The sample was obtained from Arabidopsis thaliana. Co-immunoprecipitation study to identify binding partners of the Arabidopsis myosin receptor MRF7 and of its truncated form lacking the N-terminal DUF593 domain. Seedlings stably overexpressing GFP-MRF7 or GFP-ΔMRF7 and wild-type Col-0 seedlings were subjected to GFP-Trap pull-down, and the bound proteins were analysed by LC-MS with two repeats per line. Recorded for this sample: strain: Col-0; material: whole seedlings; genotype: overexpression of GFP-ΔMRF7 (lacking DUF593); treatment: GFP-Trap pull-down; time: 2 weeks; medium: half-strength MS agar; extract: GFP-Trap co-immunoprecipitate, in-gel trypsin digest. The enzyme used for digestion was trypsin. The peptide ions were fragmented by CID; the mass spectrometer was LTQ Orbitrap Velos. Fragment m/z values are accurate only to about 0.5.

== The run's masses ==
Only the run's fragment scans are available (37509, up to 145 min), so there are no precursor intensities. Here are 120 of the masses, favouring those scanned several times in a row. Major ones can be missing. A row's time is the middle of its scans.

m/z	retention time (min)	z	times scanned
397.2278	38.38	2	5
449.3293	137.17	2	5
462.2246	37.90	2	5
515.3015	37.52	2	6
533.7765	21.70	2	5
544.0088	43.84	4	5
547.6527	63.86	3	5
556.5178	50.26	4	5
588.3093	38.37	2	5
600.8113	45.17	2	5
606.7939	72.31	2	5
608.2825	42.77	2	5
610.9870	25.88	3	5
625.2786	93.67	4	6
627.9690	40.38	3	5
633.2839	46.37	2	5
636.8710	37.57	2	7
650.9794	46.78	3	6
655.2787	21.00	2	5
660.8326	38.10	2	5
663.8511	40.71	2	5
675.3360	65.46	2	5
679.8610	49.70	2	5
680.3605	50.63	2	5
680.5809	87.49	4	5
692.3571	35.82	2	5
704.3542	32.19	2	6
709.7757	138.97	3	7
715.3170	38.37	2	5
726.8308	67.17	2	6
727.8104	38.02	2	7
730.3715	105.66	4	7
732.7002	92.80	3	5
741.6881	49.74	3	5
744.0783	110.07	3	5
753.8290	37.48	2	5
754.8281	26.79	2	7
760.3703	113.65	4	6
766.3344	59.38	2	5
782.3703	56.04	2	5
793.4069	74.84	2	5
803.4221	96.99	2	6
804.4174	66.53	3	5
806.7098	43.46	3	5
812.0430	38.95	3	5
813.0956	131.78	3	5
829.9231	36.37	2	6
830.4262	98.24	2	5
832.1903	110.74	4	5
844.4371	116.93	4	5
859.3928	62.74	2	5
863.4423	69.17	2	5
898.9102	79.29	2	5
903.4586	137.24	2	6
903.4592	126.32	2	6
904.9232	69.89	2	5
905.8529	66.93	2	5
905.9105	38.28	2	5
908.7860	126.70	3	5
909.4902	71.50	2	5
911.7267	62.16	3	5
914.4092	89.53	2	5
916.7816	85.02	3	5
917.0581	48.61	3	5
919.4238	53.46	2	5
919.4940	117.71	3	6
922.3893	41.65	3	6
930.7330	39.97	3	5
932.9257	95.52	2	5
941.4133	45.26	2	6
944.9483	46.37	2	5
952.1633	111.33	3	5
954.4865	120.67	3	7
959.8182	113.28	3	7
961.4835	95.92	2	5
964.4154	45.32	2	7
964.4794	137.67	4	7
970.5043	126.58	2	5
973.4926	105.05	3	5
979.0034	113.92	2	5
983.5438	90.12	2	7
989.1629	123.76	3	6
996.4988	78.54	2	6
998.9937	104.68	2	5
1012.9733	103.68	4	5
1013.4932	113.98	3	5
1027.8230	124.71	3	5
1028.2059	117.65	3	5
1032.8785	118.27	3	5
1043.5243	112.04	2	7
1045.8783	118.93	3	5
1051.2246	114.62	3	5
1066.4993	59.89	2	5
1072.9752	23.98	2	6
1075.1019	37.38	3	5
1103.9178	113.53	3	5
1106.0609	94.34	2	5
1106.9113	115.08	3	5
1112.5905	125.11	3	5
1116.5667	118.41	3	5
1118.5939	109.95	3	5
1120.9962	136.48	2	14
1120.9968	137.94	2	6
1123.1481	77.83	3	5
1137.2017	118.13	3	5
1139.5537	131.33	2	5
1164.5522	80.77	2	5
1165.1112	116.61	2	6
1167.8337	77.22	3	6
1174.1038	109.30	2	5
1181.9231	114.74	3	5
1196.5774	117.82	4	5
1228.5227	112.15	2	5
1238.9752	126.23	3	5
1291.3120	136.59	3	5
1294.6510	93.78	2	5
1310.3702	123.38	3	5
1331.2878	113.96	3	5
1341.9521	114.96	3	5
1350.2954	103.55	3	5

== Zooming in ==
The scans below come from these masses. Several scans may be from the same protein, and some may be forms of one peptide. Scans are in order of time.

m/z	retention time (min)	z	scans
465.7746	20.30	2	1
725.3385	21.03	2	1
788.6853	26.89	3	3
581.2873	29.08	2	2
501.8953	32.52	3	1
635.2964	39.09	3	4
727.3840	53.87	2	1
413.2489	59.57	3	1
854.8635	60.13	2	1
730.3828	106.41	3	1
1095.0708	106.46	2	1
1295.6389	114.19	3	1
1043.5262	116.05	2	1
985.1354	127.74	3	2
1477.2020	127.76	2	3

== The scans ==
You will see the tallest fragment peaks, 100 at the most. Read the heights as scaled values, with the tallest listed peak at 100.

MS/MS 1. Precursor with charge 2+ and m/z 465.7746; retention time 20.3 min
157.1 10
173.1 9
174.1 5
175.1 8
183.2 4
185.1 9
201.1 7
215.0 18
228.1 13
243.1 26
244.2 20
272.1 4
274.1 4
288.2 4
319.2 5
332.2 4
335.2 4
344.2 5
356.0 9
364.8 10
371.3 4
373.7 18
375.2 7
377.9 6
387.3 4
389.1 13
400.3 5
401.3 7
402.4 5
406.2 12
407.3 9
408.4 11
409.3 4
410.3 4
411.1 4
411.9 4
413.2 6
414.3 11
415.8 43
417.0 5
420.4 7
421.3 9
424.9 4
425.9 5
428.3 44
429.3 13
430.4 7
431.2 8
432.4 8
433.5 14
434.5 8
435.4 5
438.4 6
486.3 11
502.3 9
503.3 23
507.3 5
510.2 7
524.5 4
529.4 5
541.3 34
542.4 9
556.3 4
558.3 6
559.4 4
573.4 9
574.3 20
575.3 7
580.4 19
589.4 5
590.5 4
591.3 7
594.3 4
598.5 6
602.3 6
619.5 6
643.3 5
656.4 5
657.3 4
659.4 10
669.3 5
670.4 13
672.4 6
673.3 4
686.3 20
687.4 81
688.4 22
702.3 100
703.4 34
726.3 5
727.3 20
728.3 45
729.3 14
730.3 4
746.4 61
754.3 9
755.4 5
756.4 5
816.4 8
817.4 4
Candidates, best first: {"AISGVQTVR": 0.99}
Labelled peaks:
746.4	y7
428.3	b5
503.3	y4
373.7	y7++
429.3	b5 isotope
486.3	y4-NH3
659.4	y6
157.1	a2 or y1-H2O
185.1	b2
175.1	y1
375.2	y3
602.3	y5
410.3	b5-H2O
556.3	b6
274.1	y2
272.1	b3

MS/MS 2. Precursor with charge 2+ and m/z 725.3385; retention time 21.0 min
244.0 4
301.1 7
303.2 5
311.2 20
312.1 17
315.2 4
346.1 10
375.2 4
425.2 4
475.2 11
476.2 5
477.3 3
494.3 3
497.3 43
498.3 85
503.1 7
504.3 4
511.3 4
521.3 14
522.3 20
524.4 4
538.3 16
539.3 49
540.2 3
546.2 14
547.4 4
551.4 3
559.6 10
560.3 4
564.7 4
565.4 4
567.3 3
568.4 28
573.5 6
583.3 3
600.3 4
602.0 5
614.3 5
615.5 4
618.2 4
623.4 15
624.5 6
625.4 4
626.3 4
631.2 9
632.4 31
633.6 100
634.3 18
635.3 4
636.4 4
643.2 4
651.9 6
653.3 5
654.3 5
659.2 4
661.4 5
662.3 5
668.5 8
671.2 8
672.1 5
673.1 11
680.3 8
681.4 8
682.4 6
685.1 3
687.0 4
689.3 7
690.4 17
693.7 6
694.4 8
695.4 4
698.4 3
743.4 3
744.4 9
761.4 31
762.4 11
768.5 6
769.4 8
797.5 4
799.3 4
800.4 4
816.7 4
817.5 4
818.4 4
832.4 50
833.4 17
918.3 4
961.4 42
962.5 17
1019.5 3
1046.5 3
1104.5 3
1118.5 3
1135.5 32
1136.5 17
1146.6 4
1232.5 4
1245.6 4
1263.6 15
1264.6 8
Candidates, best first: {"SVGAC[Carbamidomethyl]E[Methyl]AQSAEGAAK": 0.90}
Labelled peaks:
832.4	y9
1135.5	y11
761.4	y8
632.4	y13++
568.4	y11++
833.4	y9 isotope
1136.5	y11 isotope
623.4	y13-H2O++
1263.6	y13
546.2	y6
475.2	b5 or y5
762.4	y8 isotope
346.1	y4
744.4	y8-NH3
1264.6	y13 isotope
689.3	b7
1232.5	b13
618.2	b6
600.3	b6-H2O
547.4	y6 isotope
799.3	b8-H2O
244.0	b3
817.5	b8
315.2	b4
743.4	y8-H2O
1104.5	b11
1118.5	y11-NH3

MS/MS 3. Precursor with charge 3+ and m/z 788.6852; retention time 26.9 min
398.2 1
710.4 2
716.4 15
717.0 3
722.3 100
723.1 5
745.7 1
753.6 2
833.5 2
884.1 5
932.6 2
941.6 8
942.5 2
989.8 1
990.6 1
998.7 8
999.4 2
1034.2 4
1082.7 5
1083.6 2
Candidates, best first: {"EAPANDTDNTSETEDQKELEK": 0.90}
Labelled peaks:
722.3	y19+++
716.4	y19-H2O+++ or y19-NH3+++
941.6	y16++
998.7	y17++
1082.7	y19++
884.1	y15++
1034.2	y18++

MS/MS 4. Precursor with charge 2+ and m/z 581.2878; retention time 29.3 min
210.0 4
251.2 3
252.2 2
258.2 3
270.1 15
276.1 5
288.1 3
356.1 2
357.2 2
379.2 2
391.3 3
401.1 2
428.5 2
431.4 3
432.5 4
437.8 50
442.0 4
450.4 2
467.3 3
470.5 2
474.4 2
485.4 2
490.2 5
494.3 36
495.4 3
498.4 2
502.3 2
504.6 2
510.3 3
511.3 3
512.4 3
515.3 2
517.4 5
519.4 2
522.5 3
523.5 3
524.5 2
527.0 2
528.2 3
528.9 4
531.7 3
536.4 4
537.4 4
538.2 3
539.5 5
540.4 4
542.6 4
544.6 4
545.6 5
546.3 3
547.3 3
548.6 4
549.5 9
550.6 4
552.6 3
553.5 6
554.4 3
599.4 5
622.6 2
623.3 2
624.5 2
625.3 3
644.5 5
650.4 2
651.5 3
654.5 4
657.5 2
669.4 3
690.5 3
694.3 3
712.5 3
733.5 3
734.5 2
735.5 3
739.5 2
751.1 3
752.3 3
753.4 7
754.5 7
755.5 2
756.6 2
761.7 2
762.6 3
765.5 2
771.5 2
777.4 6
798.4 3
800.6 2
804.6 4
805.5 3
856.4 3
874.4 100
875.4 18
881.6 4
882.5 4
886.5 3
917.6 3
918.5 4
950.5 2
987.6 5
Candidates, best first: {"SSLPSEAVDEK": 0.99}
Labelled peaks:
874.4	y8
437.8	y8++
494.3	y9++
875.4	y8 isotope
270.1	b3-H2O
753.4	b8-H2O
777.4	y7
490.2	y4
276.1	y2
391.3	y3
856.4	y8-H2O
288.1	b3
886.5	b9

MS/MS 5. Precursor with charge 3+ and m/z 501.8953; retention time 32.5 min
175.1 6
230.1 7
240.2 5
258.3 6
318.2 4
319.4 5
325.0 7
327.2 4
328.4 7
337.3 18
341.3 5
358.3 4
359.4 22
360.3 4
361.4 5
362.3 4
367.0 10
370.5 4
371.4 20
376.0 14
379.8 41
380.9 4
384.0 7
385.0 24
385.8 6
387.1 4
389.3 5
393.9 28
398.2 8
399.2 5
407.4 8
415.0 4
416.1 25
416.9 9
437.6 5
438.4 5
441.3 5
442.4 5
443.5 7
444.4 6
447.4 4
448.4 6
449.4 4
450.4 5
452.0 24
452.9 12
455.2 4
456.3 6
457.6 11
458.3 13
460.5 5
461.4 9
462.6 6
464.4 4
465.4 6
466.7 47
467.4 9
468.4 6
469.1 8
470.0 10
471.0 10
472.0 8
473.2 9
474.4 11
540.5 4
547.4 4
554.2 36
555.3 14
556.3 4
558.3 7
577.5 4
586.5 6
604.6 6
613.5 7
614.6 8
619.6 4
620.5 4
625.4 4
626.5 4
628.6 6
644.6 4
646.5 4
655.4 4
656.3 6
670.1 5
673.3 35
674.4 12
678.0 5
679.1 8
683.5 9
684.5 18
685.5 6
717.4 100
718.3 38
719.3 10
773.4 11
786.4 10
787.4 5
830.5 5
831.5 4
Candidates, best first: {"TREGNDLYM[Oxidation]EMK isolated at M+1": 0.90, "NQQSQSNMQSHSK": 0.05}
More than one peptide fits the precursor and some of the fragments.
Labelled peaks (best match):
717.4	y5
466.7	b8-H2O++ or b8-NH3++
718.3	y5 isotope
554.2	y4
673.3	b6
393.9	b7++
359.4	y5++ or a3
337.3	b6++
555.3	y4 isotope
674.4	b6 isotope
786.4	b7
473.2	y7++
558.3	b5
258.3	b2
830.5	y6
787.4	b7 isotope
387.1	b3

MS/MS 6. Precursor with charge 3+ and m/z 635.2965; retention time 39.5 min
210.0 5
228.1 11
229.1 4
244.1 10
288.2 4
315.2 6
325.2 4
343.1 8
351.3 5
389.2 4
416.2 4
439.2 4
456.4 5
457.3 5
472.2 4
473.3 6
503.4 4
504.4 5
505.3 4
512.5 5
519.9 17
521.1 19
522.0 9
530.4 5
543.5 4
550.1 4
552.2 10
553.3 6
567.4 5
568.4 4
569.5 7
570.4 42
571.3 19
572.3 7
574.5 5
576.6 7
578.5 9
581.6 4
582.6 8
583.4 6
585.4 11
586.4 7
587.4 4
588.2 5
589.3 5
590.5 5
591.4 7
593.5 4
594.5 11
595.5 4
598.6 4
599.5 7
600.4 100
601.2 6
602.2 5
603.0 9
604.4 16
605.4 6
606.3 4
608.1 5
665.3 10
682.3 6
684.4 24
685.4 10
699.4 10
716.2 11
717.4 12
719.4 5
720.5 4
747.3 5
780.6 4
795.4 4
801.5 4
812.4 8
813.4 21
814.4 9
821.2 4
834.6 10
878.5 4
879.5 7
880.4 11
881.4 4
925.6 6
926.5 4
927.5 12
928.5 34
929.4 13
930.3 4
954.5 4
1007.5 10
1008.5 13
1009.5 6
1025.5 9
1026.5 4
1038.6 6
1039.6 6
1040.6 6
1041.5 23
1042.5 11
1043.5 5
Candidates, best first: no confident match

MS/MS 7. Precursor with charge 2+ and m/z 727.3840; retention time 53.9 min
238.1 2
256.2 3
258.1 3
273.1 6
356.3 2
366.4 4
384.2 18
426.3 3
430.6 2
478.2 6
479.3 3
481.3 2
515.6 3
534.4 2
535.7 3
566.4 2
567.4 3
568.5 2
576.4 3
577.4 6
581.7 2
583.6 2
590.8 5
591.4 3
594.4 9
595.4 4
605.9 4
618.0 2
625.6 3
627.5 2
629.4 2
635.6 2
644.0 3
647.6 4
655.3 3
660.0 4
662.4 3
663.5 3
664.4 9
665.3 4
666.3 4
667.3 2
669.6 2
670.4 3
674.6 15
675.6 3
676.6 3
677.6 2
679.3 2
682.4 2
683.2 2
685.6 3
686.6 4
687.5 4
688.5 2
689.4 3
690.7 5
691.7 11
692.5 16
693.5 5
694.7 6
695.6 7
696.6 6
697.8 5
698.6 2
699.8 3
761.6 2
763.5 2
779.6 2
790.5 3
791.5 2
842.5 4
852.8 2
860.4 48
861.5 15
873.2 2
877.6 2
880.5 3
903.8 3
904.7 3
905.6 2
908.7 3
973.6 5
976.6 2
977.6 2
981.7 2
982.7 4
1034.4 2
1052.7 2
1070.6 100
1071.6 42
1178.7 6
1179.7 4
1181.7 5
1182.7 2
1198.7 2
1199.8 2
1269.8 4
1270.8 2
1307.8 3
Candidates, best first: {"PSAQPLPVSVSDEK": 0.99}
Labelled peaks:
1070.6	y10
860.4	y8
1071.6	y10 isotope
384.2	b4
861.5	y8 isotope
664.4	y6
594.4	b6
1178.7	b12
478.2	y4
973.6	y9
1181.7	y11-NH3
1179.7	b12 isotope
665.3	y6 isotope
1269.8	y12
842.5	y8-H2O
595.4	b6 isotope
790.5	b8
256.2	b3
1307.8	b13
576.4	b6-H2O
1182.7	y11-NH3 isotope
877.6	b9
976.6	b10
763.5	y7
238.1	b3-H2O
1198.7	y11
356.3	a4
1270.8	y12 isotope
481.3	b5
791.5	b8 isotope
566.4	a6
1052.7	y10-H2O

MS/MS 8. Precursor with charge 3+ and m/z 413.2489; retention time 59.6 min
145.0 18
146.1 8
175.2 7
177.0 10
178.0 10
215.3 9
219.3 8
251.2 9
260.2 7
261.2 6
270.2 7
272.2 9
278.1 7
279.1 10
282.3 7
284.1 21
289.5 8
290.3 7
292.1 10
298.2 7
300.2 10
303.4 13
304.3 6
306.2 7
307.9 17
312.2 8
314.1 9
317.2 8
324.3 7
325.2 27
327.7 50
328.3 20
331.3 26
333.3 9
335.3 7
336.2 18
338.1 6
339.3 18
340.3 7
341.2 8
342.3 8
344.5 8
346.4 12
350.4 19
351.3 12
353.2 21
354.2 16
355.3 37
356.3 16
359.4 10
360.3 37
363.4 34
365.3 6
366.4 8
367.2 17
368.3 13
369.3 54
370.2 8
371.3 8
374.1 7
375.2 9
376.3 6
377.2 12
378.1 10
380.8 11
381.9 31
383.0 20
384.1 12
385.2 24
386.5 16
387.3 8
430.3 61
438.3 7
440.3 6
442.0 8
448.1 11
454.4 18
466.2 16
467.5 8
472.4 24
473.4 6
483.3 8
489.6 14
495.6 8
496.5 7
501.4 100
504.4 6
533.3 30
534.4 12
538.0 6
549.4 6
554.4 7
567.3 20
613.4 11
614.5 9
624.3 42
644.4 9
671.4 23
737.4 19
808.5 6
Candidates, best first: {"NHTITGLAVALK": 0.99}
Labelled peaks:
501.4	y5
430.3	y4
369.3	b7++
624.3	b6
360.3	b7-H2O++
325.2	a3
331.3	y3
671.4	y7
284.1	b5++
353.2	b3
567.3	b5
737.4	b7
454.4	b9++
336.2	y7++ or b3-NH3
307.9	y6++
466.2	b4
438.3	a4
260.2	y2
808.5	b8
549.4	b5-H2O

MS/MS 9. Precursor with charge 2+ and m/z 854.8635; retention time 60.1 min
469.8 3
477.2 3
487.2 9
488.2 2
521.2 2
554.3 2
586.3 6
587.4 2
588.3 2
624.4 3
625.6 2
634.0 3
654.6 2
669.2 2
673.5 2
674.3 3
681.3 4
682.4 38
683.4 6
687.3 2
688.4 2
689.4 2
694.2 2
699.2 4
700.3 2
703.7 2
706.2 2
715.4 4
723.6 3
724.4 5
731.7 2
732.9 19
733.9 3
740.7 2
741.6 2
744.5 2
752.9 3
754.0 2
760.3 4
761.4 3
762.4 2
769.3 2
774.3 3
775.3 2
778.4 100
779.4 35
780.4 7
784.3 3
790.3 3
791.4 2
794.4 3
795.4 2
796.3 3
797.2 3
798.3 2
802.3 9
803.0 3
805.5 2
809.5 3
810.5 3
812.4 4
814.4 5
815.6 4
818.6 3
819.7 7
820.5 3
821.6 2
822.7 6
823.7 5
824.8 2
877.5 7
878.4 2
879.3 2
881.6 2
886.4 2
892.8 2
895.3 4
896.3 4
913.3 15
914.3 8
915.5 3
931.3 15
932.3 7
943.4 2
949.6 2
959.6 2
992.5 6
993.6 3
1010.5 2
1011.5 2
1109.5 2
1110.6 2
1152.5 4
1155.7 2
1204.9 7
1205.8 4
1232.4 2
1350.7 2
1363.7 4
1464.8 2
Candidates, best first: {"EDTPNC[Carbamidomethyl]DVPGFENSK": 0.99}
Labelled peaks:
778.4	y7
682.4	y12++
779.4	y7 isotope
732.9	y13++
931.3	b8
913.3	b8-H2O
877.5	y8
932.3	b8 isotope
992.5	y9
699.2	b6-H2O
681.3	y6
1152.5	y10
760.3	y7-H2O
477.2	y4
624.4	y5
993.6	y9 isotope
878.4	y8 isotope

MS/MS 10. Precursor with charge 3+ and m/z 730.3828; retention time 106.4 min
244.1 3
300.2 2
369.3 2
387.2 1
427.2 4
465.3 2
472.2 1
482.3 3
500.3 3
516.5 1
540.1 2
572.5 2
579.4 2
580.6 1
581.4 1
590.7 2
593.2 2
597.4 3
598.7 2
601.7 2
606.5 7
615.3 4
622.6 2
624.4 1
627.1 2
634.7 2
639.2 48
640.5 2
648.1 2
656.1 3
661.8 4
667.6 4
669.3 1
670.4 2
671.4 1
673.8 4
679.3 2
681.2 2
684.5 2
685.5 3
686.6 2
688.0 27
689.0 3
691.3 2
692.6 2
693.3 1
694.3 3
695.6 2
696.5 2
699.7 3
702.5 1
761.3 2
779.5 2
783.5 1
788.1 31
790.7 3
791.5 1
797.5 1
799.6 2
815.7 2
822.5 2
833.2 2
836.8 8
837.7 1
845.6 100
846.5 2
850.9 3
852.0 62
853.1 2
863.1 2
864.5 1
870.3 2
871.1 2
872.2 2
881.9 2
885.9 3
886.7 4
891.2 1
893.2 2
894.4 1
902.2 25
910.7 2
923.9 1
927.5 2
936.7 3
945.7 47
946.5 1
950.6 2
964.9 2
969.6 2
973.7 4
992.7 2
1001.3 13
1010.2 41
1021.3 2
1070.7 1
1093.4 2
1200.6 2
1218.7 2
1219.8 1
Candidates, best first: {"GIESLDLSYNQFHLNTIPK": 0.99}
Labelled peaks:
845.6	y14++
945.7	y16++
1010.2	y17++
788.1	y13++
688.0	y11++
902.2	y15++
1001.3	y17-H2O++
606.5	y10++
973.7	b17++
615.3	b6
685.5	y6
500.3	b5
244.1	y2
684.5	b12++
369.3	b4-H2O

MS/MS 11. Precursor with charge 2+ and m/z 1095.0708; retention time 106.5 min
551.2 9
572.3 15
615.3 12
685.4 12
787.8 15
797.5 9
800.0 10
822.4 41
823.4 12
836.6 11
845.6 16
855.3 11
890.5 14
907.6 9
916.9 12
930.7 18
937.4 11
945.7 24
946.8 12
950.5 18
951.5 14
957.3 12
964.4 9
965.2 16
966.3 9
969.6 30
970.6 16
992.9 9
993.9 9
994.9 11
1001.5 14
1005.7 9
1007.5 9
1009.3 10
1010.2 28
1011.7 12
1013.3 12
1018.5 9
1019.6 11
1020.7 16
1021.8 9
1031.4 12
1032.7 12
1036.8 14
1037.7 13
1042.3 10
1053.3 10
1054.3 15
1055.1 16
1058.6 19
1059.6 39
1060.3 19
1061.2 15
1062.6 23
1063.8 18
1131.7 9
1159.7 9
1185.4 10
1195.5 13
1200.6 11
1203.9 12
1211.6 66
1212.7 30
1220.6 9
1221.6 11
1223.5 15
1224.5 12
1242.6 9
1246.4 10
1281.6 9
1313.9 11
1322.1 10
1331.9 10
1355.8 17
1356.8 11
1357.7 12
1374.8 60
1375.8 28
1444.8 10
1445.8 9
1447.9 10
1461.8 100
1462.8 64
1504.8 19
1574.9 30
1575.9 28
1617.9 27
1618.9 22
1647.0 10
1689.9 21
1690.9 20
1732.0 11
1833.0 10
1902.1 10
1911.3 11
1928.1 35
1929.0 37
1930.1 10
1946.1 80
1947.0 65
The same neutral mass as scan 10, at another charge and at about the same time. The peaks in common include that scan's b6, y6, y14++, y16++ and y17++.
Candidates, best first: {"GIESLDLSYNQFHLNTIPK": 0.99}
Labelled peaks:
1461.8	y12
1946.1	b17
1211.6	y10
1947.0	b17 isotope
1462.8	y12 isotope
1374.8	y11
822.4	y7
969.6	y8
1212.7	y10 isotope
1574.9	y13
1010.2	y17++
1575.9	y13 isotope
1375.8	y11 isotope
1617.9	b14
945.7	y16++
1618.9	b14 isotope
1689.9	y14
1690.9	y14 isotope
1504.8	b13
970.6	y8 isotope
845.6	y14++
685.4	y6
823.4	y7 isotope
615.3	b6
1732.0	b15
1833.0	b16
1444.8	y12-NH3
1445.8	y12-NH3 isotope
1220.6	b11
797.5	b8-H2O

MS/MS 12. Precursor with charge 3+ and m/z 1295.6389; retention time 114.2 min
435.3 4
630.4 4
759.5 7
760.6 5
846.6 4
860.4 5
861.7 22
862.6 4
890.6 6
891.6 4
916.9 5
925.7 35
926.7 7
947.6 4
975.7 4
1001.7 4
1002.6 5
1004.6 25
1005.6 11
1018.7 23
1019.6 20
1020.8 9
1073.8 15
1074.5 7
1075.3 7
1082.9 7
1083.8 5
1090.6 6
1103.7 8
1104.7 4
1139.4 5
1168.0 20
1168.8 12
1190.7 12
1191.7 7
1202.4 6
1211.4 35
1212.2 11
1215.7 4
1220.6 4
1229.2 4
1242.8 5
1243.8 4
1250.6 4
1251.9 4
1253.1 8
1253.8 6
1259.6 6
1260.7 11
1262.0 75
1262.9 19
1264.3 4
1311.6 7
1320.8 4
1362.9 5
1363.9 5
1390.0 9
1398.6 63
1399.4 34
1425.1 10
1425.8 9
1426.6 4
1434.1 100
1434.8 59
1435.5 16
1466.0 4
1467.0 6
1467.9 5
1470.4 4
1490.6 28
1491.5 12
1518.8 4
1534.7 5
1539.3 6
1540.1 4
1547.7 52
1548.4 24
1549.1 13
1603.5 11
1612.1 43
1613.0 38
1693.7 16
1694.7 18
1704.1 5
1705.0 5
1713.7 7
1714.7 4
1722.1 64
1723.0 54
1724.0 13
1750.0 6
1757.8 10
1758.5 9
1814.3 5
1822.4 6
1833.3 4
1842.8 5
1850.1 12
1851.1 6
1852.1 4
Candidates, best first: {"LEEAGYENIAC[Propionamide]VTSGLQSVKPGTFESVGSTELQNAGK": 0.90}
Labelled peaks:
1434.1	y28++
1262.0	y25++
1398.6	y27++
1547.7	y30++
1612.1	y31++
925.7	y18++
1211.4	y24++
1490.6	y29++
1004.6	y10
1018.7	y20++ or b19++
861.7	y17++ or b16++
1168.0	y23++
1693.7	y32++
1850.1	y18 or b17
1190.7	y12
1005.6	y10 isotope
1425.1	y28-H2O++
1757.8	y34++
1103.7	y11
1311.6	y26++
1191.7	y12 isotope
759.5	y7
1467.0	y14
1090.6	b10
1002.6	b9-NH3
1467.9	y14 isotope
1139.4	y22++
1104.7	y11 isotope
630.4	y6
947.6	y9

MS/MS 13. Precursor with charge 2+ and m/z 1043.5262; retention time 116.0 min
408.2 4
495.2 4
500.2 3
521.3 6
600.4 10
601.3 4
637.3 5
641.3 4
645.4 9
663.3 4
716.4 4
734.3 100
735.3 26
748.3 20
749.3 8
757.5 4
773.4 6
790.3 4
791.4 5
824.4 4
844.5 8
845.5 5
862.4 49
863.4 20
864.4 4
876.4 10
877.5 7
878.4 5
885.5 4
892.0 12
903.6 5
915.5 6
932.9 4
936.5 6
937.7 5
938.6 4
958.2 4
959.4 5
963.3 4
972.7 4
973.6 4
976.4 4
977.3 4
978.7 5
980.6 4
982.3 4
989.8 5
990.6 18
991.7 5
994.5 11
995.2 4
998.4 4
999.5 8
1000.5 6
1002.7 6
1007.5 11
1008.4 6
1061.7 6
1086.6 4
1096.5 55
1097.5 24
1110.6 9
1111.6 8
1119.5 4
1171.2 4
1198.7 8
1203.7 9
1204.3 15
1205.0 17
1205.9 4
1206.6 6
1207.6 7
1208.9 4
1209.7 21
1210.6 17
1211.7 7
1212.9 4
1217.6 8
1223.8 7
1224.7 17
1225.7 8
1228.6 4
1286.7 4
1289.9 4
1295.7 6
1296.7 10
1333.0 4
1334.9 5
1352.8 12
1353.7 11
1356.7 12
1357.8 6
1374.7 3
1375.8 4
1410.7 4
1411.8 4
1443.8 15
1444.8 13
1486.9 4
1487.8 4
Candidates, best first: {"QVQC[Propionamide]ISFIAYKPPSFTDA": 0.35}
Labelled peaks:
734.3	y7
1096.5	y10
862.4	y8
735.3	y7 isotope
1097.5	y10 isotope
1209.7	y11
863.4	y8 isotope
990.6	b8
1210.6	y11 isotope
1224.7	b10
1443.8	y13
1444.8	y13 isotope
1352.8	b11
1356.7	y12
1353.7	b11 isotope
1007.5	y9-H2O
1225.7	b10 isotope
844.5	y8-H2O
1207.6	b10-NH3
877.5	b7
1206.6	b10-H2O
1357.8	y12 isotope
1061.7	b9
991.7	b8 isotope
637.3	y6
878.4	b7 isotope
973.6	b8-NH3
716.4	y7-H2O

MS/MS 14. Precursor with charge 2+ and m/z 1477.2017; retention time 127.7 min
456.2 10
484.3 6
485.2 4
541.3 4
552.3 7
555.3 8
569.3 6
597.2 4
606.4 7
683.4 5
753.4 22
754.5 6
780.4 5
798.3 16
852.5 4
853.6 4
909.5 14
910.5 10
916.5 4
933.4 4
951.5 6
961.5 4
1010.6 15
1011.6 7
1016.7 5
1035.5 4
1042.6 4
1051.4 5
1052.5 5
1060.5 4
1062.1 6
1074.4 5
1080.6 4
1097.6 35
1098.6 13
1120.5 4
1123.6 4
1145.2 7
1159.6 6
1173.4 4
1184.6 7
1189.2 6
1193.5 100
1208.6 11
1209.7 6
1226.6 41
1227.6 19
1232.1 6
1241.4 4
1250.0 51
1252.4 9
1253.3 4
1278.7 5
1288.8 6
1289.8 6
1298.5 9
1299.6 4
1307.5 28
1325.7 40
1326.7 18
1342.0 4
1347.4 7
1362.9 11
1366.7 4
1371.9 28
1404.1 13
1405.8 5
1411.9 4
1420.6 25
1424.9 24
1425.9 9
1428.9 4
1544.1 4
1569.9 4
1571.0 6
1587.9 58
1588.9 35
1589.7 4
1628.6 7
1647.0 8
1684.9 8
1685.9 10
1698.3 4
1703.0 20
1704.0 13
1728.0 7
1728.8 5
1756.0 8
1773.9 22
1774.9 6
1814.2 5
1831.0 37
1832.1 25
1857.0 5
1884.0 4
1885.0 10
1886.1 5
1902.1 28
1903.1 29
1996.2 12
Candidates, best first: {"NPEDIPWAEAGADYVVESTGVFTDKDK": 0.99}
Labelled peaks:
1193.5	y22++
1587.9	y14
1250.0	y23++
1226.6	y11
1325.7	y12
1831.0	y17
1588.9	y14 isotope
1097.6	y10
1903.1	y18 isotope
1902.1	y18
1371.9	y25++
1307.5	y24++
1420.6	y26++
1832.1	y17 isotope
1424.9	y13
753.4	y6
1773.9	y16
1703.0	y15
1227.6	y11 isotope
1326.7	y12 isotope
1010.6	y9
909.5	y8
1404.1	b26++
1098.6	y10 isotope
1704.0	y15 isotope
1362.9	y25-H2O++
1208.6	y11-H2O
1685.9	y15-NH3
910.5	y8 isotope
456.2	b4
1885.0	y18-NH3
1425.9	y13 isotope
1756.0	y16-H2O
1684.9	y15-H2O
606.4	y5
1011.6	y9 isotope
552.3	b5-NH3
1728.0	b16
1628.6	b15
569.3	b5
754.5	y6 isotope
1774.9	y16 isotope
1052.5	b9
1728.8	b16 isotope
1886.1	y18-NH3 isotope
1857.0	b17
1123.6	b10
541.3	a5
1569.9	y14-H2O
1080.6	y10-NH3
1884.0	y18-H2O
1366.7	b13
1035.5	b9-NH3

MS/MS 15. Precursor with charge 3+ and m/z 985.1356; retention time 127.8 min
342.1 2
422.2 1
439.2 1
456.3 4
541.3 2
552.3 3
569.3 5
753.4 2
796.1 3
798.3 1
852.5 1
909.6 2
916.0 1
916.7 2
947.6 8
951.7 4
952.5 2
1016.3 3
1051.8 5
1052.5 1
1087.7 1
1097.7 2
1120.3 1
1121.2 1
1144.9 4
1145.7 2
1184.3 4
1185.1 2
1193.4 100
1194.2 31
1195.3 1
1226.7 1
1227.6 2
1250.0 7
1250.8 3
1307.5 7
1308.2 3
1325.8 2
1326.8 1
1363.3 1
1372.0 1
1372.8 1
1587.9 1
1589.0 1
Same neutral mass as scan 14, in a different charge state and at about the same time. The peaks in common include that scan's b9, y6, y10, y12, y14, y22++, y23++ and y24++.
Candidates, best first: {"NPEDIPWAEAGADYVVESTGVFTDKDK": 0.99}
Labelled peaks:
1193.4	y22++
947.6	y26+++
1307.5	y24++
1250.0	y23++
569.3	b5
1184.3	y22-H2O++
456.3	b4
951.7	y18++
1144.9	y21++
552.3	b5-NH3
1016.3	y19++
796.1	y22+++
1325.8	y12
1097.7	y10
541.3	a5
753.4	y6
1587.9	y14
1052.5	b9
1326.8	y12 isotope
1589.0	y14 isotope

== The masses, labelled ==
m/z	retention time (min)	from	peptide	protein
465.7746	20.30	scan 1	AISGVQTVR	protein-synthesizing GTPase (A0A384KBB6)
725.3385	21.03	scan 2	SVGAC[Carbamidomethyl]E[Methyl]AQSAEGAAK	REC2
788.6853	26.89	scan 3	EAPANDTDNTSETEDQKELEK	REC2
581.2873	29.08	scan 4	SSLPSEAVDEK	SHM1
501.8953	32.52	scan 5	TREGNDLYM[Oxidation]EMK isolated at M+1	atpB
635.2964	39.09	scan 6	unassigned	-
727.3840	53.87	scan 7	PSAQPLPVSVSDEK	BCAT4
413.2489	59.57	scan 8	NHTITGLAVALK	SHM1 (or a close relative)
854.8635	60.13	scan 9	EDTPNC[Carbamidomethyl]DVPGFENSK	protein-synthesizing GTPase (A0A384KBB6)
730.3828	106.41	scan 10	GIESLDLSYNQFHLNTIPK	Leucine-rich repeat (LRR) family protein (A0A1P8AWX3)
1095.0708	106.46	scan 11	GIESLDLSYNQFHLNTIPK	Leucine-rich repeat (LRR) family protein (A0A1P8AWX3)
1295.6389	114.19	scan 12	LEEAGYENIAC[Propionamide]VTSGLQSVKPGTFESVGSTELQNAGK	STR9
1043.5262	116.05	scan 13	QVQC[Propionamide]ISFIAYKPPSFTDA (only a guess)	RBCS-1B, if the peptide is right
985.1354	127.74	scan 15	NPEDIPWAEAGADYVVESTGVFTDKDK	GAPC1
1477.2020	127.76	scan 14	NPEDIPWAEAGADYVVESTGVFTDKDK	GAPC1

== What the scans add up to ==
- Scans 1 and 9: 2 peptides of protein-synthesizing GTPase (At1g04170, A0A384KBB6). These scans cover residues 52-60 and 102-116 of its 465 residues.
- Scans 2 and 3: 2 peptides of Protein REDUCED CHLOROPLAST COVERAGE 2 (REC2, F4JKH6). These scans cover residues 175-189 and 643-663 of its 1819 residues.
- Scans 4 and 8: 2 peptides of Serine hydroxymethyltransferase 1, mitochondrial (SHM1, Q9SZJ5). These scans cover residues 30-40 and 334-345 of its 517 residues. 1 of the peptides could also come from a close relative.